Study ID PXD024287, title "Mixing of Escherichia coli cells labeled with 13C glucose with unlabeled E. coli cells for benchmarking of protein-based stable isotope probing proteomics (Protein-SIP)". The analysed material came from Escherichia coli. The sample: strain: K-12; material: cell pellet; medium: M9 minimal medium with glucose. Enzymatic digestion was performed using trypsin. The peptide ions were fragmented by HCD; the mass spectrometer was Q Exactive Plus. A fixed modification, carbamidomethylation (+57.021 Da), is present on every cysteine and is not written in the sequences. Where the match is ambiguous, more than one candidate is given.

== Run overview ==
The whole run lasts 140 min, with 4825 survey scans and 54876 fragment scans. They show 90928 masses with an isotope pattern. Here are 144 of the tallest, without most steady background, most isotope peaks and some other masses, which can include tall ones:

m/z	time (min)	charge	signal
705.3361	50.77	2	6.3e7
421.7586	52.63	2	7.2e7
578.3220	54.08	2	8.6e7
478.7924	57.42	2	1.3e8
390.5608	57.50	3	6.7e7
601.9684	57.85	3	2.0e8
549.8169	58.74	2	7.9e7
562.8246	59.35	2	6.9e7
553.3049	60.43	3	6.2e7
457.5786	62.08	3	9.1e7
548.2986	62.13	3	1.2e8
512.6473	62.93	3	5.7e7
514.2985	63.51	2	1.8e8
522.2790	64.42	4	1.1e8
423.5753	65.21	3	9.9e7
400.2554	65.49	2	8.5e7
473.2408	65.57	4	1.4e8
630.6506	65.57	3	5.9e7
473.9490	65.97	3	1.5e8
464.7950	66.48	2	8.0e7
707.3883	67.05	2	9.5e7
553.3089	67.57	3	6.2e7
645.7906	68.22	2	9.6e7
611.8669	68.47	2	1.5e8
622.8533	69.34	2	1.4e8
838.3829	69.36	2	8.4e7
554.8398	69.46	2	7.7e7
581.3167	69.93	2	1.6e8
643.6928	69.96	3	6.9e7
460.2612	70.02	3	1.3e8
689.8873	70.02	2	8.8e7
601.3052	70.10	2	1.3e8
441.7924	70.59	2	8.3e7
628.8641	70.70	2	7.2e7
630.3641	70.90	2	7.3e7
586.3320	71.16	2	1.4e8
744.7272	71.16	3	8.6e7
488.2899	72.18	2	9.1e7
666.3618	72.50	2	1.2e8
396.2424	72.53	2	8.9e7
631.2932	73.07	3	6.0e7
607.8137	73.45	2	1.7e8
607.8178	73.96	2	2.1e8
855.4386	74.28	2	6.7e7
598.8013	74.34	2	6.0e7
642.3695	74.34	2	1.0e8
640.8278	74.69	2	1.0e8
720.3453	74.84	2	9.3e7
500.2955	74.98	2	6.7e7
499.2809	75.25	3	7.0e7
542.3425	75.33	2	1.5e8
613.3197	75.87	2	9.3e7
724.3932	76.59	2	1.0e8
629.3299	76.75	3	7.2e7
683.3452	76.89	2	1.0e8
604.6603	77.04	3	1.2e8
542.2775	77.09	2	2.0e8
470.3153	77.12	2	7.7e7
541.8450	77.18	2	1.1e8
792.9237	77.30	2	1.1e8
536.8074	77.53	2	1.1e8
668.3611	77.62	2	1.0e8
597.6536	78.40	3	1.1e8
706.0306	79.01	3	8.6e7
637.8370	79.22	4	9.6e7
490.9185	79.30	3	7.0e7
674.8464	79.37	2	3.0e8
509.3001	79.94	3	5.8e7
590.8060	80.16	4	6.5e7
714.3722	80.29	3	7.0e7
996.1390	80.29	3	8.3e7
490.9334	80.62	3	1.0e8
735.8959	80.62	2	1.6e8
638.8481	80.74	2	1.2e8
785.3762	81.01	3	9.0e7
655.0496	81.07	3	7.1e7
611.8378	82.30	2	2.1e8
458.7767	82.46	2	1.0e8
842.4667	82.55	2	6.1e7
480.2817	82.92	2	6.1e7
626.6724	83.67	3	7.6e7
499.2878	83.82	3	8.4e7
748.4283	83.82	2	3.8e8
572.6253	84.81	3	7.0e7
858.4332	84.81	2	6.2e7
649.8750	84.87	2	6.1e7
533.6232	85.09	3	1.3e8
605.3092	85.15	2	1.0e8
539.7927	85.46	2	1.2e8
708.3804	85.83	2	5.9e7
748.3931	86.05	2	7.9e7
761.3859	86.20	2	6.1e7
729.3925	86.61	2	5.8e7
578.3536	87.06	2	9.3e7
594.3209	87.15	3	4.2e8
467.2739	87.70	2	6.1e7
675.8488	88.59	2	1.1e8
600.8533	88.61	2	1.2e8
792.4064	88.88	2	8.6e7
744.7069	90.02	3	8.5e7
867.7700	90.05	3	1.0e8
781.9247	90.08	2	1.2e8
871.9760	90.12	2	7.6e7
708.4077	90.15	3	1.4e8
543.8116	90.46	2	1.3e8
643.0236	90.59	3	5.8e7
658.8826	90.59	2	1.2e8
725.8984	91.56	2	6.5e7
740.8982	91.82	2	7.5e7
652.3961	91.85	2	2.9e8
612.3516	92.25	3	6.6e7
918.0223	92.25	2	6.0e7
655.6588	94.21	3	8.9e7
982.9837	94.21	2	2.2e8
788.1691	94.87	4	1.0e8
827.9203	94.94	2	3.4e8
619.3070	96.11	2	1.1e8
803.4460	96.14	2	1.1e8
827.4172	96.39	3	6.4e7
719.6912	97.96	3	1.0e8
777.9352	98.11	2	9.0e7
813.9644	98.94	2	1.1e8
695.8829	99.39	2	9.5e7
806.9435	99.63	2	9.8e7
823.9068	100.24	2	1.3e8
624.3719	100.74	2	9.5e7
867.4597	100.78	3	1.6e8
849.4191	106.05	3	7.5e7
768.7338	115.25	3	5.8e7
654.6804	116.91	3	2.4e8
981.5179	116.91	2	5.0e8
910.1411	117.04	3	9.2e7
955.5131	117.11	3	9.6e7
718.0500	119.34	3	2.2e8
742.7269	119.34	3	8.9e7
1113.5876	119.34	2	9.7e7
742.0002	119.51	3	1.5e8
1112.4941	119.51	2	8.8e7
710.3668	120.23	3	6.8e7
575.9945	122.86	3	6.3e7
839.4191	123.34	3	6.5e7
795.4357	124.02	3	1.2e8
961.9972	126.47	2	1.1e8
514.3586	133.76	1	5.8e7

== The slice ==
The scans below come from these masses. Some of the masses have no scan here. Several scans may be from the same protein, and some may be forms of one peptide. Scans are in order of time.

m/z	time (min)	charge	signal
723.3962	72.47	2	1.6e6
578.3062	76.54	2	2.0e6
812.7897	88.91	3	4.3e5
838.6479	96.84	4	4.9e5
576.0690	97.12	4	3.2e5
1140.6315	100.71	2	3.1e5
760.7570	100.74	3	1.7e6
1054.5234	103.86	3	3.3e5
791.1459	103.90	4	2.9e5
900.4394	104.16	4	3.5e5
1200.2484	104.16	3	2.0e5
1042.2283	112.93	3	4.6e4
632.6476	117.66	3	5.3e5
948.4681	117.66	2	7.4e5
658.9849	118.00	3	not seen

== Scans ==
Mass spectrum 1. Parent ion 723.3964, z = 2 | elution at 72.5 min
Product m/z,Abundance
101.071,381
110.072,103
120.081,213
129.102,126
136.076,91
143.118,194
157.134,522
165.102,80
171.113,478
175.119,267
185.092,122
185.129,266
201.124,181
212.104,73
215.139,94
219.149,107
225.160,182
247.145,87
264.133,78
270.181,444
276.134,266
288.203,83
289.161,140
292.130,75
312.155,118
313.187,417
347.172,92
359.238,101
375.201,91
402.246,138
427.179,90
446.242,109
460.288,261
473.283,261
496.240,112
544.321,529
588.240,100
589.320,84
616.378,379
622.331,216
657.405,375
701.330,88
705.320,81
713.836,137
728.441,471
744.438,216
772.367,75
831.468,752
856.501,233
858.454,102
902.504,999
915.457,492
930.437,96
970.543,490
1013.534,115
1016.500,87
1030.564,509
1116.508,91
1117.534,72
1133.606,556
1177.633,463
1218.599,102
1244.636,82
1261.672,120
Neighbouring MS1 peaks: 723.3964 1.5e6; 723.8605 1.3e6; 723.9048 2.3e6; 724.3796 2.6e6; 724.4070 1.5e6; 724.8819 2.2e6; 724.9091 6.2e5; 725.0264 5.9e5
Interpreted peaks: 175.119 (y1), 289.161 (y2), 402.246 (y3), 473.283 (y4), 544.321 (y5), 657.405 (y6), 728.441 (y7), 856.501 (y8), 970.543 (y9), 1133.606 (y10), 1261.672 (y11), 185.129 (b2), 313.187 (b3), 1244.636 (y11-NH3), 701.330 (b6-NH3), 772.367 (b7-NH3), 157.134 (a2), 101.071 (immonium Q), 136.076 (immonium Y)
Assignment: AIQYNQAIAALNR, confident
From: Chromosome partition protein MukB (mukB, P22523)
Likely also present: VAVFQASQGVTALR [z=2] - 171.113 (b2), 270.181 (b3), 288.203 (y2), 359.238 (y3), 460.288 (y4), 616.378 (y6), 744.438 (y7), 831.468 (y8), 902.504 (y9), 1030.564 (y10), 1177.633 (y11)

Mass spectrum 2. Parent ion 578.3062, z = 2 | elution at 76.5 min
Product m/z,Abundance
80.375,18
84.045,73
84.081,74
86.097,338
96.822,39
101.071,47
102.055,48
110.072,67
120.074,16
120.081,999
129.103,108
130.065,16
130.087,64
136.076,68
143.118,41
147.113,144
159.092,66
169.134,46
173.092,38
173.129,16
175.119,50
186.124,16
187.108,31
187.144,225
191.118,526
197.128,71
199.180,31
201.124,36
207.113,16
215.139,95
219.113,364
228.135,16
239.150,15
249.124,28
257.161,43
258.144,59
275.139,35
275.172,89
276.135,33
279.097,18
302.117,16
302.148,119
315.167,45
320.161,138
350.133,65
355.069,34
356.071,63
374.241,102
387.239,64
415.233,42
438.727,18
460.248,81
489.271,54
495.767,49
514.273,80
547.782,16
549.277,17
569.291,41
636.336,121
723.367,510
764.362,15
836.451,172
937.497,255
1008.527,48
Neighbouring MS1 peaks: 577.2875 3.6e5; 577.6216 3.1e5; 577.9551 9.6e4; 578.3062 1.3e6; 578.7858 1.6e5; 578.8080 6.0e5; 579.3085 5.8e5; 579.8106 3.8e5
Interpreted peaks: 147.113 (y1), 275.172 (y2), 374.241 (y3), 489.271 (y4), 636.336 (y5), 723.367 (y6), 836.451 (y7), 937.497 (y8), 1008.527 (y9), 219.113 (b2), 320.161 (b3), 129.103 (y1-H2O), 130.087 (y1-NH3), 257.161 (y2-H2O), 258.144 (y2-NH3), 460.248 (y8-H2O++), 495.767 (y9-H2O++), 302.148 (b3-H2O), 415.233 (b4-H2O), 764.362 (b7-H2O), 191.118 (a2), 173.092 (int AT), 173.129 (int LS-CO), 187.144 (int TL-CO), 197.128 (int TL-H2O), 201.124 (int LS), 215.139 (int TL), 228.135 (int VQ), 350.133 (int SFD), 84.045 (immonium Q-NH3), 84.081 (immonium K-NH3), 86.097 (immonium L/I), 101.071 (immonium Q), 120.081 (immonium F)
Assignment: FATLSFDVQK, confident
From: Chromosome partition protein MukB (mukB, P22523)

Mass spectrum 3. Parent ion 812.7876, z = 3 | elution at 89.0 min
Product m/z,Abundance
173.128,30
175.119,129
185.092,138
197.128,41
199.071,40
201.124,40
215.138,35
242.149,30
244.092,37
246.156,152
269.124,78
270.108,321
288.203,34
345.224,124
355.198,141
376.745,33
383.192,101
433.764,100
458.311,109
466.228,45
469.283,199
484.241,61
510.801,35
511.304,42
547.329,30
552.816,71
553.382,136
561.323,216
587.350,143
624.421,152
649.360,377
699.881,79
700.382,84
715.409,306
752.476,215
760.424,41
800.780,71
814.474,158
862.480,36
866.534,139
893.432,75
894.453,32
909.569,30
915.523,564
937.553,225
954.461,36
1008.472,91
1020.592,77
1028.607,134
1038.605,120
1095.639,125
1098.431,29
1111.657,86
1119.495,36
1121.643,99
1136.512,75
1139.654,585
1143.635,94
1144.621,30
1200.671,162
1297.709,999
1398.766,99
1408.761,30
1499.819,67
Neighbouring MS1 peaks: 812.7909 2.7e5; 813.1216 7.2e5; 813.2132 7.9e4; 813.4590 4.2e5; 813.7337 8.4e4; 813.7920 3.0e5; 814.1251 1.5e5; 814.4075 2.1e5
Interpreted peaks: 175.119 (y1), 246.156 (y2), 345.224 (y3), 458.311 (y4), 587.350 (y5), 715.409 (y6), 814.474 (y7), 915.523 (y8), 1028.607 (y9), 1143.635 (y10), 1200.671 (y11), 1297.709 (y12), 649.360 (y12++), 1398.766 (y13), 699.881 (y13++), 1499.819 (y14), 553.382 (b5), 624.421 (b6), 752.476 (b7), 376.745 (b7++), 433.764 (b8++), 937.553 (b9), 469.283 (b9++), 1038.605 (b10), 1139.654 (b11), 1408.761 (b14), 1020.592 (b10-H2O), 510.801 (b10-H2O++), 1121.643 (b11-H2O), 561.323 (b11-H2O++), 1111.657 (a11), 173.128 (int TV-CO), 197.128 (int IT-H2O), 201.124 (int TV), 215.138 (int IT), 270.108 (int PGD), 383.192 (int PGDI), 484.241 (int PGDIT), 511.304 (b10-H2O++ isotope), 700.382 (y13++ isotope)
Assignment: RIGLLAQNATTPGDITVQELVAR, confident
From: Ferric enterobactin transport ATP-binding protein FepC (fepC, P23878)

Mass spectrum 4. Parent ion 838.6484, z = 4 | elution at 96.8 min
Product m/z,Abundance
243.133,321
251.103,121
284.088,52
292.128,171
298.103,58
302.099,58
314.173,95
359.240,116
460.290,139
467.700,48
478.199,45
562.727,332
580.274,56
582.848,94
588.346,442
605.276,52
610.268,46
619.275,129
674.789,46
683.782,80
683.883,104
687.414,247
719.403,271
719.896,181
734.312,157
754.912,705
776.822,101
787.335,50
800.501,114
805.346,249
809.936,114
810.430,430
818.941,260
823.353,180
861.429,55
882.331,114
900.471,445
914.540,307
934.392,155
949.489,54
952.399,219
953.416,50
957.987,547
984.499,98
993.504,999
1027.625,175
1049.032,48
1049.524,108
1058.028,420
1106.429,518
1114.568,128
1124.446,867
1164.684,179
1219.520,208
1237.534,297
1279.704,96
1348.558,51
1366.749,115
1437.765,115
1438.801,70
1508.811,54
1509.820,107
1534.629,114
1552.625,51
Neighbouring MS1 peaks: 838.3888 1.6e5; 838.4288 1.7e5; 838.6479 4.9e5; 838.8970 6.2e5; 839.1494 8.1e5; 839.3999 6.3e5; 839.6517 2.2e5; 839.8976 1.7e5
Interpreted peaks: 359.240 (y3), 460.290 (y4), 588.346 (y5), 687.414 (y6), 800.501 (y7), 914.540 (y8), 1027.625 (y9), 1164.684 (y10), 582.848 (y10++), 1279.704 (y11), 1366.749 (y12), 683.883 (y12++), 1437.765 (y13), 719.403 (y13++), 1508.811 (y14), 754.912 (y14++), 818.941 (y15++), 900.471 (y16++), 957.987 (y17++), 993.504 (y18++), 1058.028 (y19++), 1114.568 (y20++), 243.133 (b2), 314.173 (b3), 580.274 (b5), 823.353 (b8), 952.399 (b9), 1124.446 (b11), 562.727 (b11++), 1237.534 (b12), 619.275 (b12++), 683.782 (b13++), 1552.625 (b15), 776.822 (b15++), 1219.520 (b23++), 809.936 (y15-H2O++), 810.430 (y15-NH3++), 984.499 (y18-H2O++), 1049.032 (y19-H2O++), 1049.524 (y19-NH3++), 734.312 (b7-H2O), 805.346 (b8-H2O), 934.392 (b9-H2O), 467.700 (b9-H2O++), 1106.429 (b11-H2O), 610.268 (b12-H2O++), 1348.558 (b13-H2O), 674.789 (b13-H2O++), 1534.629 (b15-H2O), 284.088 (int EGD-H2O), 292.128 (int YQ), 302.099 (int EGD)
Assignment: ELAEHN[Deamidated]GAEGDLEADYQAASDHLNLVQTALR, probable
From: Chromosome partition protein MukB (mukB, P22523)

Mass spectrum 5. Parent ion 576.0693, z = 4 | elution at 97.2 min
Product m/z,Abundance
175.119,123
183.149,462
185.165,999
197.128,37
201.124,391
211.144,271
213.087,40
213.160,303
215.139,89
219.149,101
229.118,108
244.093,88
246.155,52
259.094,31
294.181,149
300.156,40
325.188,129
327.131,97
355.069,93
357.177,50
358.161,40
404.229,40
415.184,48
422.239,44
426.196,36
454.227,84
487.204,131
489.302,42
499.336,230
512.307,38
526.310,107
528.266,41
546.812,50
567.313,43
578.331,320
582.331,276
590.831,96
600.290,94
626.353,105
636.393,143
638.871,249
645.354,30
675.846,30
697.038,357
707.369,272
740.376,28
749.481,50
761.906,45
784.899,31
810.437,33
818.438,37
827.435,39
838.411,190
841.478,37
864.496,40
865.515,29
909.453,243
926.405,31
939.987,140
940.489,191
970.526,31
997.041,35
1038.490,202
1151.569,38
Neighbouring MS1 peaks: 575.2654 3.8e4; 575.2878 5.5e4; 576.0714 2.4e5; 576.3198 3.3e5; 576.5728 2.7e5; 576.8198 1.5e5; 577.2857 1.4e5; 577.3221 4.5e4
Interpreted peaks: 294.181 (y2), 422.239 (y3), 578.331 (y5), 707.369 (y6), 838.411 (y7), 909.453 (y8), 1038.490 (y9), 1151.569 (y10), 761.906 (y13++), 818.438 (y14++), 939.987 (y16++), 697.038 (y18+++), 213.160 (b2), 404.229 (y3-H2O), 185.165 (a2), 183.149 (int LP-CO), 211.144 (int LP), 244.093 (int NE), 325.188 (int PLN), 357.177 (int LNE), 454.227 (int PLNE), 567.313 (int PLNEL), 940.489 (y16++ isotope)
Assignment: VLPLNELKDKLEAMEGVQFK, confident
From: Chromosome partition protein MukB (mukB, P22523)

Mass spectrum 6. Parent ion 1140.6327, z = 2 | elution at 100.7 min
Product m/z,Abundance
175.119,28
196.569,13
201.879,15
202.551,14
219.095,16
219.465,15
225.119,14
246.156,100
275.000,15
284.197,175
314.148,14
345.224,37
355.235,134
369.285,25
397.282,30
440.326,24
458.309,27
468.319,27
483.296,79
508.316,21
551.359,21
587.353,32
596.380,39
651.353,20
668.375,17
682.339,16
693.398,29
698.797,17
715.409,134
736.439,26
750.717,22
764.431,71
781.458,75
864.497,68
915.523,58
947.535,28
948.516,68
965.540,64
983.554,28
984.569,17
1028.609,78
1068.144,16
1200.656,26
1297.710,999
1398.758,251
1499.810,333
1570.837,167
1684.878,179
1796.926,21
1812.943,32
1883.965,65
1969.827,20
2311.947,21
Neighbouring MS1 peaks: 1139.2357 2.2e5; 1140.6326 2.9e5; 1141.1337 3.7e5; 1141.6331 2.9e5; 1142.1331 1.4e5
Compared with scan 3, the neutral mass is about 156.09 Da lighter. Recurring here: scan 3's y5, y6, y8, y9, y11, y12, y13 and y14. Shifted by that mass: scan 3's b5 to 397.282 (b4 here), b6 to 468.319 (b5 here), b7 to 596.380 (b6 here), b9 to 781.458 (b8 here), b11 to 983.554 (b10 here).
Interpreted peaks: 175.119 (y1), 246.156 (y2), 345.224 (y3), 458.309 (y4), 587.353 (y5), 715.409 (y6), 915.523 (y8), 1028.609 (y9), 1200.656 (y11), 1297.710 (y12), 1398.758 (y13), 1499.810 (y14), 1570.837 (y15), 1684.878 (y16), 1812.943 (y17), 1883.965 (y18), 284.197 (b3), 397.282 (b4), 468.319 (b5), 596.380 (b6), 781.458 (b8), 983.554 (b10), 693.398 (b7-NH3), 764.431 (b8-NH3), 864.497 (b9-H2O), 965.540 (b10-H2O), 369.285 (a4), 440.326 (a5), 314.148 (int AQN), 355.235 (int GLLA)
Assignment: IGLLAQNATTPGDITVQELVAR, confident
From: Ferric enterobactin transport ATP-binding protein FepC (fepC, P23878)

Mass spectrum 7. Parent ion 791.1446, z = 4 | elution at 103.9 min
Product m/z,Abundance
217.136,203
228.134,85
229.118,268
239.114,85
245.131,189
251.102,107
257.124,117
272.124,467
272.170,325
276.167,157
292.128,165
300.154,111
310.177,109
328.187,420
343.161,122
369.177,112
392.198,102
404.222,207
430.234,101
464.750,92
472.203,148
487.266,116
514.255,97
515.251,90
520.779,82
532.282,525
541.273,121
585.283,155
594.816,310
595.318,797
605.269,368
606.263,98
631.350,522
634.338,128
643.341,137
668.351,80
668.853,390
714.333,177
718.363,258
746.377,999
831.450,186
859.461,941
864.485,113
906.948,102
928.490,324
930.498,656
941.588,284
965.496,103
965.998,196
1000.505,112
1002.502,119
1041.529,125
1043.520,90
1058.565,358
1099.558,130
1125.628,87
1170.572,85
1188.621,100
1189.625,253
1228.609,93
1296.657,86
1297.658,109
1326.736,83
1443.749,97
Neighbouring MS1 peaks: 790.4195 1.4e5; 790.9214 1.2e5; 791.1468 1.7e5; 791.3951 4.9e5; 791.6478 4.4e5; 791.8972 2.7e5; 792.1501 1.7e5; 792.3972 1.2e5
Interpreted peaks: 276.167 (y2), 404.222 (y3), 532.282 (y4), 631.350 (y5), 746.377 (y6), 859.461 (y7), 430.234 (y7++), 930.498 (y8), 1058.565 (y9), 272.124 (b3), 343.161 (b4), 472.203 (b5), 585.283 (b6), 714.333 (b7), 906.948 (b17++), 515.251 (y4-NH3), 1041.529 (y9-NH3), 520.779 (y9-H2O++), 228.134 (int VQ), 229.118 (int EV), 257.124 (int QQ), 292.128 (int YQ), 300.154 (int LAD), 328.187 (int LDV)
Assignment: AEAAELEVDELKSQLADYQQALDVQQTR, confident
From: Chromosome partition protein MukB (mukB, P22523)

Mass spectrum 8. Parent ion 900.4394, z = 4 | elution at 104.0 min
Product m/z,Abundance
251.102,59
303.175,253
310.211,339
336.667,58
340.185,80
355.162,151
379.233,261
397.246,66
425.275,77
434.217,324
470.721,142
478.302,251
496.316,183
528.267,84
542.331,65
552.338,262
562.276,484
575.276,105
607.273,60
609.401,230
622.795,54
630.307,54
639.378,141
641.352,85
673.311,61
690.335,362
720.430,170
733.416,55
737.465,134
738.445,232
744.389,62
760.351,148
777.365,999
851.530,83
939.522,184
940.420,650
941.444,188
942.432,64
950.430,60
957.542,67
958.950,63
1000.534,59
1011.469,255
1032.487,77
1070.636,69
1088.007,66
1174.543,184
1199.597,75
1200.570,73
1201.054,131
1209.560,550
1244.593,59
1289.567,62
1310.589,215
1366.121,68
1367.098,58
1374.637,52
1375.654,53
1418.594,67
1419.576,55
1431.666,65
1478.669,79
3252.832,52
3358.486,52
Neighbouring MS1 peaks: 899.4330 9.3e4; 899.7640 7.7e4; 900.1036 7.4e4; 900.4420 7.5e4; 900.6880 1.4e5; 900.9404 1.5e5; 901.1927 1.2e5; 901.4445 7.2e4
Interpreted peaks: 303.175 (y2), 434.217 (y3), 562.276 (y4), 690.335 (y5), 777.365 (y6), 940.420 (y7), 470.721 (y7++), 1011.469 (y8), 1174.543 (y9), 1289.567 (y10), 1418.594 (y11), 958.950 (y15++), 1032.487 (y16++), 1209.560 (y19++), 1310.589 (y21++), 1374.637 (y22++), 340.185 (b3), 552.338 (b5), 639.378 (b6), 738.445 (b7), 851.530 (b8), 673.311 (y5-NH3), 760.351 (y6-NH3), 950.430 (y15-NH3++), 1088.007 (y17-NH3++), 1200.570 (y19-H2O++), 1201.054 (y19-NH3++), 1366.121 (y22-NH3++), 720.430 (b7-H2O), 251.102 (int YS), 310.211 (int PIV), 355.162 (int PEQ), 397.246 (int PIVS), 496.316 (int PIVSV), 609.401 (int PIVSVL)
Assignment: LEPIVSVLQSDPEQFEQLKEDYAYSQQMQR, confident
From: Chromosome partition protein MukB (mukB, P22523)

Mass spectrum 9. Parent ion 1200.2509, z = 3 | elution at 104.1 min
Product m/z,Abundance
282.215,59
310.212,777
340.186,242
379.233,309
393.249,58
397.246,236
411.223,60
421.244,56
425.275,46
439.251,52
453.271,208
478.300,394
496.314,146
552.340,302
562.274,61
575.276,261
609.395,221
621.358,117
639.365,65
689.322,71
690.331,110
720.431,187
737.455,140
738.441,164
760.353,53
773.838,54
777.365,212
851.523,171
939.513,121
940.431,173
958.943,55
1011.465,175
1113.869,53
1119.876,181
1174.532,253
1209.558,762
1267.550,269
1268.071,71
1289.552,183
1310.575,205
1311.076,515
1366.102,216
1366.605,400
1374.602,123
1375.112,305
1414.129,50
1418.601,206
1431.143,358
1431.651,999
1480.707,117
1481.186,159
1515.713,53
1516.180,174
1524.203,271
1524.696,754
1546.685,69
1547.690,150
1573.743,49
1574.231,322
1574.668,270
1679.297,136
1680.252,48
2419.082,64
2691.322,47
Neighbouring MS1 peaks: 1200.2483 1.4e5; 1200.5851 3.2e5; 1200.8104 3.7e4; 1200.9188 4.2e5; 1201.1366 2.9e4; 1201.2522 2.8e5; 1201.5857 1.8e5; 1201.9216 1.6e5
Same neutral mass as scan 8, at another charge and at about the same time. Recurring here: scan 8's y7, y8, y9, y10, y11, y15++, y19++ and y21++.
Interpreted peaks: 562.274 (y4), 690.331 (y5), 777.365 (y6), 940.431 (y7), 1011.465 (y8), 1174.532 (y9), 1289.552 (y10), 1418.601 (y11), 1546.685 (y12), 773.838 (y12++), 958.943 (y15++), 1209.558 (y19++), 1310.575 (y21++), 1374.602 (y22++), 1431.143 (y23++), 1480.707 (y24++), 1524.203 (y25++), 1573.743 (y26++), 340.186 (b3), 453.271 (b4), 552.340 (b5), 639.365 (b6), 738.441 (b7), 851.523 (b8), 760.353 (y6-NH3), 1366.102 (y22-NH3++), 1515.713 (y25-NH3++), 621.358 (b6-H2O), 720.431 (b7-H2O), 1574.231 (b27-H2O++), 425.275 (a4), 310.212 (int PIV), 397.246 (int PIVS), 439.251 (int EPIV), 496.314 (int PIVSV), 609.395 (int PIVSVL), 1311.076 (y21++ isotope), 1366.605 (y22-NH3++ isotope), 1375.112 (y22++ isotope), 1431.651 (y23++ isotope), 1524.696 (y25++ isotope)
Assignment: LEPIVSVLQSDPEQFEQLKEDYAYSQQMQR, confident
From: Chromosome partition protein MukB (mukB, P22523)

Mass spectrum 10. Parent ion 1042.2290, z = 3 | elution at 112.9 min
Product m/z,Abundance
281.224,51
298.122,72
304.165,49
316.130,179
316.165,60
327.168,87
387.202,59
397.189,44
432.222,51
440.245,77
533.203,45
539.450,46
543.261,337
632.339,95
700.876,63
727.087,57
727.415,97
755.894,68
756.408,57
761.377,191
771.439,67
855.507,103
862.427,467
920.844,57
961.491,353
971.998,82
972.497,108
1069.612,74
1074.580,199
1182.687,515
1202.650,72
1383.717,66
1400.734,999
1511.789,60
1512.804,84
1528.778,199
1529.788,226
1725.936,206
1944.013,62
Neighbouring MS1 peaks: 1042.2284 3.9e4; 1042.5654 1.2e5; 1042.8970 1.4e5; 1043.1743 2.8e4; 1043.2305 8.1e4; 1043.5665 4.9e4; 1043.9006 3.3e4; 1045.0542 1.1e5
Interpreted peaks: 304.165 (y2), 632.339 (y5), 761.377 (y6), 862.427 (y7), 961.491 (y8), 1074.580 (y9), 1202.650 (y10), 1400.734 (y12), 700.876 (y12++), 1528.778 (y13), 971.998 (y17++), 771.439 (b7), 1069.612 (b10), 1182.687 (b11), 1383.717 (y12-NH3), 1511.789 (y13-NH3), 755.894 (y13-H2O++), 298.122 (int PMS-H2O), 316.130 (int PMS), 316.165 (int PFA), 327.168 (int QPT), 543.261 (int PMSVQ), 972.497 (y17++ isotope), 1512.804 (y13-NH3 isotope), 1529.788 (y13 isotope)
Assignment: VDIKPFAIQGLPMSVQPTQLVTETLNER, probable
From: Chromosome partition protein MukB (mukB, P22523)

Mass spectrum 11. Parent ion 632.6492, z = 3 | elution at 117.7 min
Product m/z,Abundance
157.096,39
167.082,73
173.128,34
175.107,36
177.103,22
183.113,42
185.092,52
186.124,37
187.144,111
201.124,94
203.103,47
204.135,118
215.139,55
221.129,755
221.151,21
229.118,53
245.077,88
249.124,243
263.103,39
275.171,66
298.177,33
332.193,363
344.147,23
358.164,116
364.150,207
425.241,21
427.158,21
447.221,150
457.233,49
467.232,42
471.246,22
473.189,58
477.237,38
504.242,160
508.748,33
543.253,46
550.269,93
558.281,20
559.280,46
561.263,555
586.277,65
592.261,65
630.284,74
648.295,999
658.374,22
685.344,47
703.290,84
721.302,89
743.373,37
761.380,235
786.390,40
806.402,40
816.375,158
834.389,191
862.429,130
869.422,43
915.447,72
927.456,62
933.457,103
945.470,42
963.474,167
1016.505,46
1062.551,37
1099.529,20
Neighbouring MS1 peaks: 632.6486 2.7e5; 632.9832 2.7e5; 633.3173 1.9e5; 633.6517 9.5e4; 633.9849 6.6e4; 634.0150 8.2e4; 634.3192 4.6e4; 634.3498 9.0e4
Interpreted peaks: 204.135 (y2), 275.171 (y3), 332.193 (y4), 447.221 (y5), 504.242 (y6), 561.263 (y7), 648.295 (y8), 761.380 (y9), 862.429 (y10), 963.474 (y11), 1062.551 (y12), 249.124 (b2), 364.150 (b3), 477.237 (b4), 592.261 (b5), 721.302 (b6), 834.389 (b7), 933.457 (b8), 186.124 (y2-H2O), 630.284 (y8-H2O), 743.373 (y9-H2O), 945.470 (y11-H2O), 703.290 (b6-H2O), 816.375 (b7-H2O), 915.447 (b8-H2O), 221.129 (a2), 173.128 (int VT-CO), 175.107 (int TT-CO), 183.113 (int VT-H2O), 185.092 (int TT-H2O), 187.144 (int TL-CO), 201.124 (int VT), 203.103 (int TT), 215.139 (int TL), 229.118 (int DL), 245.077 (int DE), 263.103 (int FD), 344.147 (int DLD), 358.164 (int LDE), 457.233 (int DELV), 471.246 (int LDEL), 473.189 (int DLDE)
Assignment: TFDLDELVTTLSGGN[Deamidated]GAGK, probable
From: Chromosome partition protein MukB (mukB, P22523)

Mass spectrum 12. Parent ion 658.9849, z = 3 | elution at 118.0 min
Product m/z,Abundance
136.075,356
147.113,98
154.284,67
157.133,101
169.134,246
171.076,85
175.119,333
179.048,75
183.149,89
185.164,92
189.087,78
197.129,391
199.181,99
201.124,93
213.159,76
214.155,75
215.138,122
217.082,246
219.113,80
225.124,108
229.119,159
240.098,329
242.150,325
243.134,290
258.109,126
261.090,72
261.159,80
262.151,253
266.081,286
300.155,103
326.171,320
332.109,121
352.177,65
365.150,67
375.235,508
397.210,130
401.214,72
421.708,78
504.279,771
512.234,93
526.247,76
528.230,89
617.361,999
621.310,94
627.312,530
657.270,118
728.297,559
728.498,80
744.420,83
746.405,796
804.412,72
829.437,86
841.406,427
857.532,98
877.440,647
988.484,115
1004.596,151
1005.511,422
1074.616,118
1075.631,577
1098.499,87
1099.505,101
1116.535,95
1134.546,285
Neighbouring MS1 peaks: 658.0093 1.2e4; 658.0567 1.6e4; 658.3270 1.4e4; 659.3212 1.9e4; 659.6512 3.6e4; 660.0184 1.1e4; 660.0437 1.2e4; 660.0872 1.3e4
Interpreted peaks: 175.119 (y1), 262.151 (y2), 375.235 (y3), 504.279 (y4), 617.361 (y5), 746.405 (y6), 877.440 (y7), 1005.511 (y8), 1134.546 (y9), 217.082 (b2), 332.109 (b3), 528.230 (b5), 657.270 (b6), 1098.499 (b10), 988.484 (y8-NH3), 1116.535 (y9-H2O), 189.087 (a2), 169.134 (int PV-CO), 197.129 (int PV), 201.124 (int LS), 215.138 (int IE-CO), 225.124 (int IE-H2O), 229.119 (int VE), 240.098 (int EQ-H2O), 243.134 (int IE), 258.109 (int EQ), 261.090 (int ME), 300.155 (int VEA), 326.171 (int PVE), 397.210 (int PVEA), 1099.505 (b10 isotope)
Assignment: TDDPVEAIEQMEIELSR, confident
From: Chromosome partition protein MukB (mukB, P22523)

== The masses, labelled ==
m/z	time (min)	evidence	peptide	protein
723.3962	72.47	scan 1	AIQYNQAIAALNR	mukB
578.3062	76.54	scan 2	FATLSFDVQK	mukB
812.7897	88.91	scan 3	RIGLLAQNATTPGDITVQELVAR	fepC
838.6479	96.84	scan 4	ELAEHN[Deamidated]GAEGDLEADYQAASDHLNLVQTALR	mukB
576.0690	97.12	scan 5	VLPLNELKDKLEAMEGVQFK	mukB
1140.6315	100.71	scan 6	IGLLAQNATTPGDITVQELVAR	fepC
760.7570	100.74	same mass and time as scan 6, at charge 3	IGLLAQNATTPGDITVQELVAR	fepC
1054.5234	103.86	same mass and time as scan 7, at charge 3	AEAAELEVDELKSQLADYQQALDVQQTR	mukB
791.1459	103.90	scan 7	AEAAELEVDELKSQLADYQQALDVQQTR	mukB
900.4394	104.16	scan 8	LEPIVSVLQSDPEQFEQLKEDYAYSQQMQR	mukB
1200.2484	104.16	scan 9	LEPIVSVLQSDPEQFEQLKEDYAYSQQMQR	mukB
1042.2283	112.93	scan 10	VDIKPFAIQGLPMSVQPTQLVTETLNER	mukB
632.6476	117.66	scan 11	TFDLDELVTTLSGGN[Deamidated]GAGK	mukB
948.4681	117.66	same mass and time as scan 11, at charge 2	TFDLDELVTTLSGGN[Deamidated]GAGK	mukB
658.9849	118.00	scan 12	TDDPVEAIEQMEIELSR	mukB

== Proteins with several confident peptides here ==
- Scans 1, 2, 4, 5, 7, 8, 9, 10, 11 and 12: 9 peptides of Chromosome partition protein MukB (mukB, P22523). These scans cover residues 22-40, 116-143, 147-166, 315-345, 385-425, 801-810, 922-951 and 1205-1221 of its 1486 residues.
- Scans 3 and 6: 2 peptides of Ferric enterobactin transport ATP-binding protein FepC (fepC, P23878). These scans cover residues 82-104 of its 271 residues.